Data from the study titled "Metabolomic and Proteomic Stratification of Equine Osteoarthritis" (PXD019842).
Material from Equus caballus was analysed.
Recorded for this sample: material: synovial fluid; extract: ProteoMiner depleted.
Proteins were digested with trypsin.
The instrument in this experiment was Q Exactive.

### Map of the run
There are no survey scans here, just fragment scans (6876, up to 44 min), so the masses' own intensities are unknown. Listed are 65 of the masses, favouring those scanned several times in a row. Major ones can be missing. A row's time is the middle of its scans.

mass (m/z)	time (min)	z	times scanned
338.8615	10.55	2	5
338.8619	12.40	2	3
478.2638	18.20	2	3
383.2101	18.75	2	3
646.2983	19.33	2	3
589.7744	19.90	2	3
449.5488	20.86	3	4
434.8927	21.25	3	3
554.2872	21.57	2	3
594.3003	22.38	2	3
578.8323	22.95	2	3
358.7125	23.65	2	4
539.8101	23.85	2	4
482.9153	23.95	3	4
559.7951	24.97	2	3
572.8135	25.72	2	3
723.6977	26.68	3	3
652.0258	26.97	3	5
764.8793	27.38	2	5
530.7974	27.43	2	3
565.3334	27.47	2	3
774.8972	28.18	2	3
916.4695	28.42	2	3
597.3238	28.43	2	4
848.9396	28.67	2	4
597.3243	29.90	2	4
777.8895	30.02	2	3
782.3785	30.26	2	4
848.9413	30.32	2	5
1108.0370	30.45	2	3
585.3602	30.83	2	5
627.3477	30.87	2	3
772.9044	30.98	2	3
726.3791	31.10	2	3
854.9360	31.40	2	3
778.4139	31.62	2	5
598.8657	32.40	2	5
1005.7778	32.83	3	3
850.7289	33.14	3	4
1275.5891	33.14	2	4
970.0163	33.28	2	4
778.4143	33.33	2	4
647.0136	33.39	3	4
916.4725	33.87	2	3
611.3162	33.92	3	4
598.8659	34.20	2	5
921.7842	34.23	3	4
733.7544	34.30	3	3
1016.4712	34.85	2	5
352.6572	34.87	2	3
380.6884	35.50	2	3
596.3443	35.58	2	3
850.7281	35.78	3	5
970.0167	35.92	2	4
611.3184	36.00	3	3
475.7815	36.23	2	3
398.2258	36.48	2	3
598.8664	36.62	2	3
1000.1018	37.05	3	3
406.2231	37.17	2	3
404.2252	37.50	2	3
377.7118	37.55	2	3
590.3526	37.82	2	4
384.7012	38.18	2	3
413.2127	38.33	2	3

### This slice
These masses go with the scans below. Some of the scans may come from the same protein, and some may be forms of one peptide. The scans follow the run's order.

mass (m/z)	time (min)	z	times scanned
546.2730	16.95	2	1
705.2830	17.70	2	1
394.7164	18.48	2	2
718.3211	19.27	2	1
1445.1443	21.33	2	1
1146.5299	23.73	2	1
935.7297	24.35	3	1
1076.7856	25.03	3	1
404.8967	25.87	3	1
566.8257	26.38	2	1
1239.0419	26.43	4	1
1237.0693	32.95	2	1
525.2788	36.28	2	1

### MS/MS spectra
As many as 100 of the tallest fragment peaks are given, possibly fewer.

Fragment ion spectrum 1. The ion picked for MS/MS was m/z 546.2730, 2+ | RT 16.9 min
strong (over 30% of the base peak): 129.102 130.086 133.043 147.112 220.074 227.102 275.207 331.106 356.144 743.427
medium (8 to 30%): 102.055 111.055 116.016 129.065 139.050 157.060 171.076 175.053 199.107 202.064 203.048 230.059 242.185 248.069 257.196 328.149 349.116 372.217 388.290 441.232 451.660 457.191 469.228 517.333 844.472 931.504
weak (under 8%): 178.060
Assignment: C[+57.0215]STPEEIKK
Probability: 0.99
Protein: Destrin, actin depolymerizing factor (DSTN, F7CL80)
Matched peaks: y1+ +K (147.112); y2+ +K (275.207); y3+ +I (388.290); y4+ +E (517.333); y6+ +PE (743.427); y6++ (372.217); y7+ +T (844.472); y8+ +S (931.504); b2+ +C[+57.0215]S (248.069); b3+ +T (349.116); y1-H2O+ (129.102); y1-NH3+ (130.086); y2-H2O+ (257.196); b2-H2O+ (230.059); b3-H2O+ (331.106); a1+ (133.043); a2+ (220.074); internal TP (199.107); internal PE (227.102); internal IK (242.185); internal TPE (328.149); internal PEE (356.144); internal TPEE (457.191); internal PEEI (469.228); imm. E (102.055)

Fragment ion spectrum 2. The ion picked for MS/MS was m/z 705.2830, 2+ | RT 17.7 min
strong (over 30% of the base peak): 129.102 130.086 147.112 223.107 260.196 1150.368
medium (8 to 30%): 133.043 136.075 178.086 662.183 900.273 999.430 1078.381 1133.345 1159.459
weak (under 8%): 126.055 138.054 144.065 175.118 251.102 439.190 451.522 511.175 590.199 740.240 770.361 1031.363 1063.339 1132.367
Assignment: SYC[+57.0215]NDQSTGDIK plus a sodium ion in place of a proton (+21.982 Da), site not determined
Probability: 0.40
Protein: Hypoxanthine phosphoribosyltransferase (HPRT1, F6SZG4), if the peptide is right
Matched peaks: y1+ +K (147.112); y2+ +I (260.196); y7+ (770.361); y9+ +ND (999.430); y10+ +C[+57.0215] (1159.459); b2+ +SY (251.102); b10+ (1150.368); y1-H2O+ (129.102); y1-NH3+ (130.086); b10-H2O+ (1132.367); b10-NH3+ (1133.345); a2+ (223.107); imm. C(cam) (133.043); imm. Y (136.075)

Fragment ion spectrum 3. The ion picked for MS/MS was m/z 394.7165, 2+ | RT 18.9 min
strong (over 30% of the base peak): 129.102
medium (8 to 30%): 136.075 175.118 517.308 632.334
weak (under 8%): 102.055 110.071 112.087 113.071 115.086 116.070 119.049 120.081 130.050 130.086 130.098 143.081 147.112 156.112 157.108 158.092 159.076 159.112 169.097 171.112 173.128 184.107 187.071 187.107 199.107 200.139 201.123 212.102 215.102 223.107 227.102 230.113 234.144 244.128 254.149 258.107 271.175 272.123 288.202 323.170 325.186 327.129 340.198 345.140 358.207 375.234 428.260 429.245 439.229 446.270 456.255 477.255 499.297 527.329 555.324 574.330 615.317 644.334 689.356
Assignment: [+57.0215]-VDAASLR
Probability: 0.75
Protein: Decorin (DCN, O46542), if the peptide is right
Matched peaks: y1+ +R (175.118); y2+ +L (288.202); y3+ +S (375.234); y4+ +A (446.270); y5+ +A (517.308); y6+ +D (632.334); b2+ +[+57.0215]-VD (272.123); y1-H2O+ (157.108); y1-NH3+ (158.092); y2-NH3+ (271.175); y3-NH3+ (358.207); y4-H2O+ (428.260); y4-NH3+ (429.245); y5-H2O+ (499.297); a1+ (129.102); a2+ (244.128); internal AA-CO (115.086); internal AA (143.081); internal AS (159.076); internal SL-CO (173.128); internal DA (187.071); internal SL (201.123); internal AAS-H2O (212.102); internal AAS (230.113); internal DAA (258.107); internal DAAS (345.140); imm. R-NH3 (112.087)

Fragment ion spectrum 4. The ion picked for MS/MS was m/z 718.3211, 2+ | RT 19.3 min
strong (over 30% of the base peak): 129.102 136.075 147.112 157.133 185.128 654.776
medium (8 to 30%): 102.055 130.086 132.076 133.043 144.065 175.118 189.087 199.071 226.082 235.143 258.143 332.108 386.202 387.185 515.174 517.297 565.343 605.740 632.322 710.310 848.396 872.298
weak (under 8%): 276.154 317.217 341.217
Assignment: ALENC[+57.0215]SEDLQEK
Probability: 0.99
Protein: Carbonyl reductase 3 (A0A3Q2GWW8)
Matched peaks: y1+ +K (147.112); y2+ +E (276.154); y4+ +LQ (517.297); y5+ +D (632.322); y7+ +SE (848.396); b2+ +AL (185.128); y1-H2O+ (129.102); y1-NH3+ (130.086); y2-H2O+ (258.143); y3-H2O+ (386.202); y3-NH3+ (387.185); a2+ (157.133); internal SED (332.108); imm. E (102.055); imm. C(cam) (133.043)

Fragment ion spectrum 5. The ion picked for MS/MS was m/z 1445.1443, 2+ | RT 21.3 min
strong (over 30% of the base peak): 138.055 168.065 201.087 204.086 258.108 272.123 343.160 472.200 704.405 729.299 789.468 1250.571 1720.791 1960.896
Assignment: EAAAEGEAAEPGSPTAAEGEAASAASSTSSPK
Probability: 0.60
Protein: Myristoylated alanine-rich C-kinase substrate (MARCKS, A0A9L0R1A9), if the peptide is right
Matched peaks: y14+ (1250.571); y22+ (1960.896); b2+ +EA (201.087); b3+ +A (272.123); b4+ +A (343.160); b5+ +E (472.200); b8+ +GEA (729.299); internal AEG (258.108)

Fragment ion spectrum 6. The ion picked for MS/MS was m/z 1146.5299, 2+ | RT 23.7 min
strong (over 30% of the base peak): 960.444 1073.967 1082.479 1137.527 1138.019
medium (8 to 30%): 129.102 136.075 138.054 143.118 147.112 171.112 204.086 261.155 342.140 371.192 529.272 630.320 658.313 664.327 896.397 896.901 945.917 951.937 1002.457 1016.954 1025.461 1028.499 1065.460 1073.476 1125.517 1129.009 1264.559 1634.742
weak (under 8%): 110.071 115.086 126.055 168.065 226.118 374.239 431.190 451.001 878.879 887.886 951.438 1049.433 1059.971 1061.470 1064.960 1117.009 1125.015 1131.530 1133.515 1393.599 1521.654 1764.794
Assignment: none found

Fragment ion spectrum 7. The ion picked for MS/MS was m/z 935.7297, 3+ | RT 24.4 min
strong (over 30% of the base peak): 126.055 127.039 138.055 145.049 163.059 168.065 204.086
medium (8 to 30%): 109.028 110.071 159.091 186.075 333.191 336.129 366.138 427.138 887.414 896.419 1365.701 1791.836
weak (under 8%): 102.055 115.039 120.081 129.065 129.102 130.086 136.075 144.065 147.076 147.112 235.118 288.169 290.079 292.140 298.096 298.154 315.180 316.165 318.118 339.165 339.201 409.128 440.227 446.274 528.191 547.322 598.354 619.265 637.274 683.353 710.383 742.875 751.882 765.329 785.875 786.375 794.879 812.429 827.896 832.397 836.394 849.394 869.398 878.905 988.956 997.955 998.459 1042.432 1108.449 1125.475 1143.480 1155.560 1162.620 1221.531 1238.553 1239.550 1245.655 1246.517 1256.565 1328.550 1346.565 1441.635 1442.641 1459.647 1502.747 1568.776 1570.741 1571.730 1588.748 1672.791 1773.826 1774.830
Assignment: EC[+57.0215]HPIQN[+1216.4229]YTIWK
Probability: 0.90
Protein: Cathepsin Z (CTSZ, A0A3Q2GZB6)
Matched peaks: y1+ +K (147.112); y2+ +W (333.191); y3+ +I (446.274); y4+ +T (547.322); y5+ +Y (710.383); y9+ (1162.620); b2+ +EC[+57.0215] (290.079); b3+ +H (427.138); b5+ +PI (637.274); b6+ +Q (765.329); b8+ +NY (1042.432); b9+ +T (1143.480); b10+ +I (1256.565); b11+ +W (1442.641); y1-H2O+ (129.102); y1-NH3+ (130.086); y2-H2O+ (315.180); y2-NH3+ (316.165); b3-H2O+ (409.128); b5-H2O+ (619.265); b9-H2O+ (1125.475); b10-H2O+ (1238.553); b10-NH3+ (1239.550); a1+ (102.055); HexNAc fragment oxonium (138.055); HexNAc fragment oxonium (144.065); HexNAc-2H2O oxonium (168.065); HexNAc-H2O oxonium (186.075); HexNAc oxonium (204.086); HexHexNAc oxonium (366.138); Hex2HexNAc oxonium (528.191); Y0++ (794.879); Y1++ (896.419); Y2++ (997.955); Y0+ (1588.748); Y1+ (1791.836); internal HP (235.118); internal C[+57.0215]H (298.096); internal PIQ (339.201); imm. H (110.071); imm. Y (136.075); imm. W (159.091); Y2++ isotope (998.459)

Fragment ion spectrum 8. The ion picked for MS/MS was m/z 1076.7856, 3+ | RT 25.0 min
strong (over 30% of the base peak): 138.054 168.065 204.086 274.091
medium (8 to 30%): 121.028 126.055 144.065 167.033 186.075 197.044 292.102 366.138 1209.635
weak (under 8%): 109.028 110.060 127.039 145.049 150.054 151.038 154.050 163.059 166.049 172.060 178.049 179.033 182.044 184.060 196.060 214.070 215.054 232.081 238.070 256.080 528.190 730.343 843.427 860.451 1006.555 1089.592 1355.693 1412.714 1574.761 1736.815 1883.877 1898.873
Assignment: no confident match

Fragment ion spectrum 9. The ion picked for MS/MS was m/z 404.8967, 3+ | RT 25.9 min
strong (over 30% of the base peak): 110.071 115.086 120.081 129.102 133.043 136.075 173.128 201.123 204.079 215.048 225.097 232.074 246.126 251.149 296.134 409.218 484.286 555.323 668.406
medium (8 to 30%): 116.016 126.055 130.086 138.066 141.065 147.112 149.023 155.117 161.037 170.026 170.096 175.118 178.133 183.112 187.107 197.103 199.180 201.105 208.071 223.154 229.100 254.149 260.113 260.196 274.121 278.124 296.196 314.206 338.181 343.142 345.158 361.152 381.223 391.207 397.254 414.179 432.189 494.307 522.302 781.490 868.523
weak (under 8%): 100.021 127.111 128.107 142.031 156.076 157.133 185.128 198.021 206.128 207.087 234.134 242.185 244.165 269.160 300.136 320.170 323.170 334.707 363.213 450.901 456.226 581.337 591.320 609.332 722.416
Assignment: AC[+57.0215]ISLLASHLK
Probability: 0.99
Protein: Adenine phosphoribosyltransferase (APRT, F6RHD5)
Matched peaks: y1+ +K (147.112); y2+ +L (260.196); y3+ +H (397.254); y4+ +S (484.286); y5+ +A (555.323); y6+ +L (668.406); y6++ (334.707); y7+ +L (781.490); y8+ +S (868.523); b2+ +AC[+57.0215] (232.074); b3+ +I (345.158); b4+ +S (432.189); y1-H2O+ (129.102); y1-NH3+ (130.086); y2-H2O+ (242.185); y4-NH3++ (234.134); y5-H2O++ (269.160); b4-H2O+ (414.179); a2+ (204.079); internal ASH-H2O (278.124); internal ASH (296.134); internal ISL-H2O (296.196); internal ISL (314.206); internal SHL-H2O (320.170); internal SHL (338.181); internal C[+57.0215]IS-H2O (343.142); internal C[+57.0215]IS (361.152); internal LASH (409.218); imm. H (110.071); imm. C(cam) (133.043)

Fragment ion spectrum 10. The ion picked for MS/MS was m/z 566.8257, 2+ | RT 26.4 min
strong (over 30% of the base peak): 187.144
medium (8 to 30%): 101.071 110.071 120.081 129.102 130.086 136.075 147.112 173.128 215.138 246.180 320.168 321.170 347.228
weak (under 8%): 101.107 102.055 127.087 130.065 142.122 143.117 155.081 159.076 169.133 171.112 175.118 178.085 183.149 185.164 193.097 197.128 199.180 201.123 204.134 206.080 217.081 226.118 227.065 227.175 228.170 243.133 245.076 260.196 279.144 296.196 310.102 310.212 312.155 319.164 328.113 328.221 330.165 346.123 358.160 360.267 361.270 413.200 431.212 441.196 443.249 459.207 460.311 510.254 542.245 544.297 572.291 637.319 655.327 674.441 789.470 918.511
Assignment: TIEDTLLTVK
Probability: 0.99
Protein: ADP ribosylation factor interacting protein 1 (ARFIP1, A0A9L0SPK4)
Matched peaks: y1+ +K (147.112); y2+ +V (246.180); y3+ +T (347.228); y4+ +L (460.311); y6+ +TL (674.441); y7+ +D (789.470); y8+ +E (918.511); b2+ +TI (215.138); b4+ +ED (459.207); y1-H2O+ (129.102); y1-NH3+ (130.086); y2-H2O+ (228.170); b2-H2O+ (197.128); b4-H2O+ (441.196); b5-H2O+ (542.245); b6-H2O+ (655.327); a2+ (187.144); a4+ (431.212); internal TV-CO (173.128); internal LL-CO (199.180); internal TV (201.123); internal DT (217.081); internal ED-H2O (227.065); internal LL (227.175); internal IE (243.133); internal ED (245.076); internal TLL-H2O (310.212); internal DTL-H2O (312.155); internal EDT-H2O (328.113); internal TLL (328.221); internal DTL (330.165); internal EDT (346.123); internal IED (358.160); internal DTLL (443.249); imm. K (101.107); imm. E (102.055)

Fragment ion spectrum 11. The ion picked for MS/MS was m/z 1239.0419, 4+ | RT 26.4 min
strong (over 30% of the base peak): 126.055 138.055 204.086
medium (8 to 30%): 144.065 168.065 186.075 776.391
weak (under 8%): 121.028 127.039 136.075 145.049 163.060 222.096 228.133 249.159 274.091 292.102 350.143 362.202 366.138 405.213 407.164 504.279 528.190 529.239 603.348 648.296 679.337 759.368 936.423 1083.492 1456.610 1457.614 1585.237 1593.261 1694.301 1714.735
Assignment: no confident match

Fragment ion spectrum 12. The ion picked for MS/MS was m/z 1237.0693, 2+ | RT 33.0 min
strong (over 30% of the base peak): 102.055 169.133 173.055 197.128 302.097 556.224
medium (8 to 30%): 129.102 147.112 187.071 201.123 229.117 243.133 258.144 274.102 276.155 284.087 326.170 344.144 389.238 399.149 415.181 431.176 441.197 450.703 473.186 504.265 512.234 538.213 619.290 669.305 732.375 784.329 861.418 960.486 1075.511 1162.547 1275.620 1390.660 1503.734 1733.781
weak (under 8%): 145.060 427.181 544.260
Assignment: DGELPVEDDIDLSDVELDDLEK
Probability: 0.99
Protein: Protein disulfide-isomerase A6 (PDIA6, A0A9L0RAL3)
Matched peaks: y1+ +K (147.112); y2+ +E (276.155); y3+ +L (389.238); y4+ +D (504.265); y5+ +D (619.290); y6+ +L (732.375); y7+ +E (861.418); y8+ +V (960.486); y9+ +D (1075.511); y10+ +S (1162.547); y11+ +L (1275.620); y12+ +D (1390.660); y13+ +I (1503.734); y15+ +DD (1733.781); b2+ +DG (173.055); b3+ +E (302.097); b4+ +L (415.181); b5+ +P (512.234); y1-H2O+ (129.102); y2-H2O+ (258.144); b3-H2O+ (284.087); a2+ (145.060); a3+ (274.102); internal PV-CO (169.133); internal GE (187.071); internal PV (197.128); internal LS (201.123); internal VE (229.117); internal EL (243.133); internal PVE (326.170); internal VED (344.144); internal DLSD (431.176); internal PVED (441.197); internal EDDI (473.186); internal PVEDD (556.224); internal PVEDDI (669.305); imm. E (102.055)

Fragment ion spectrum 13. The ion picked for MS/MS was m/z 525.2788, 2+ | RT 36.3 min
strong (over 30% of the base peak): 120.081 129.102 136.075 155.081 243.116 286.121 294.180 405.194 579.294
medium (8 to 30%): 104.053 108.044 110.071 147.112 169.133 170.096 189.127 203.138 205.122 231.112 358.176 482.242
Assignment: [-17.0265]-QFVIPGMFK
Probability: 0.99
Protein: Cytoplasmic aconitate hydratase (ACO1, A0A9L0STE1)
Matched peaks: y1+ +K (147.112); y2+ +F (294.180); y4+ +GM (482.242); y5+ +P (579.294); b3+ +[-17.0265]-QFV (358.176); y1-H2O+ (129.102); a2+ (231.112); internal PGM (286.121); imm. M (104.053); imm. F (120.081)

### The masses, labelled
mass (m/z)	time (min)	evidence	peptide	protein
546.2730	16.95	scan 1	C[+57.0215]STPEEIKK	DSTN
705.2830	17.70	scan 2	SYC[+57.0215]NDQSTGDIK plus a sodium ion in place of a proton (+21.982 Da), site not determined (only a guess)	HPRT1, if the peptide is right
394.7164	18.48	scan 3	[+57.0215]-VDAASLR (uncertain)	DCN, if the peptide is right
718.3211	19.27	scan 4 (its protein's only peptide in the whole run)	ALENC[+57.0215]SEDLQEK	Carbonyl reductase 3 (A0A3Q2GWW8) (rests on one peptide)
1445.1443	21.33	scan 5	EAAAEGEAAEPGSPTAAEGEAASAASSTSSPK (uncertain)	MARCKS, if the peptide is right
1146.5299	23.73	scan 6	unlabelled	-
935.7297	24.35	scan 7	EC[+57.0215]HPIQN[+1216.4229]YTIWK	CTSZ
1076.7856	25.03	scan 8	unlabelled	-
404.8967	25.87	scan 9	AC[+57.0215]ISLLASHLK	APRT
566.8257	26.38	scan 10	TIEDTLLTVK	ARFIP1
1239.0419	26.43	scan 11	unlabelled	-
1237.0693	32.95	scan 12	DGELPVEDDIDLSDVELDDLEK	PDIA6
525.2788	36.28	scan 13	[-17.0265]-QFVIPGMFK	ACO1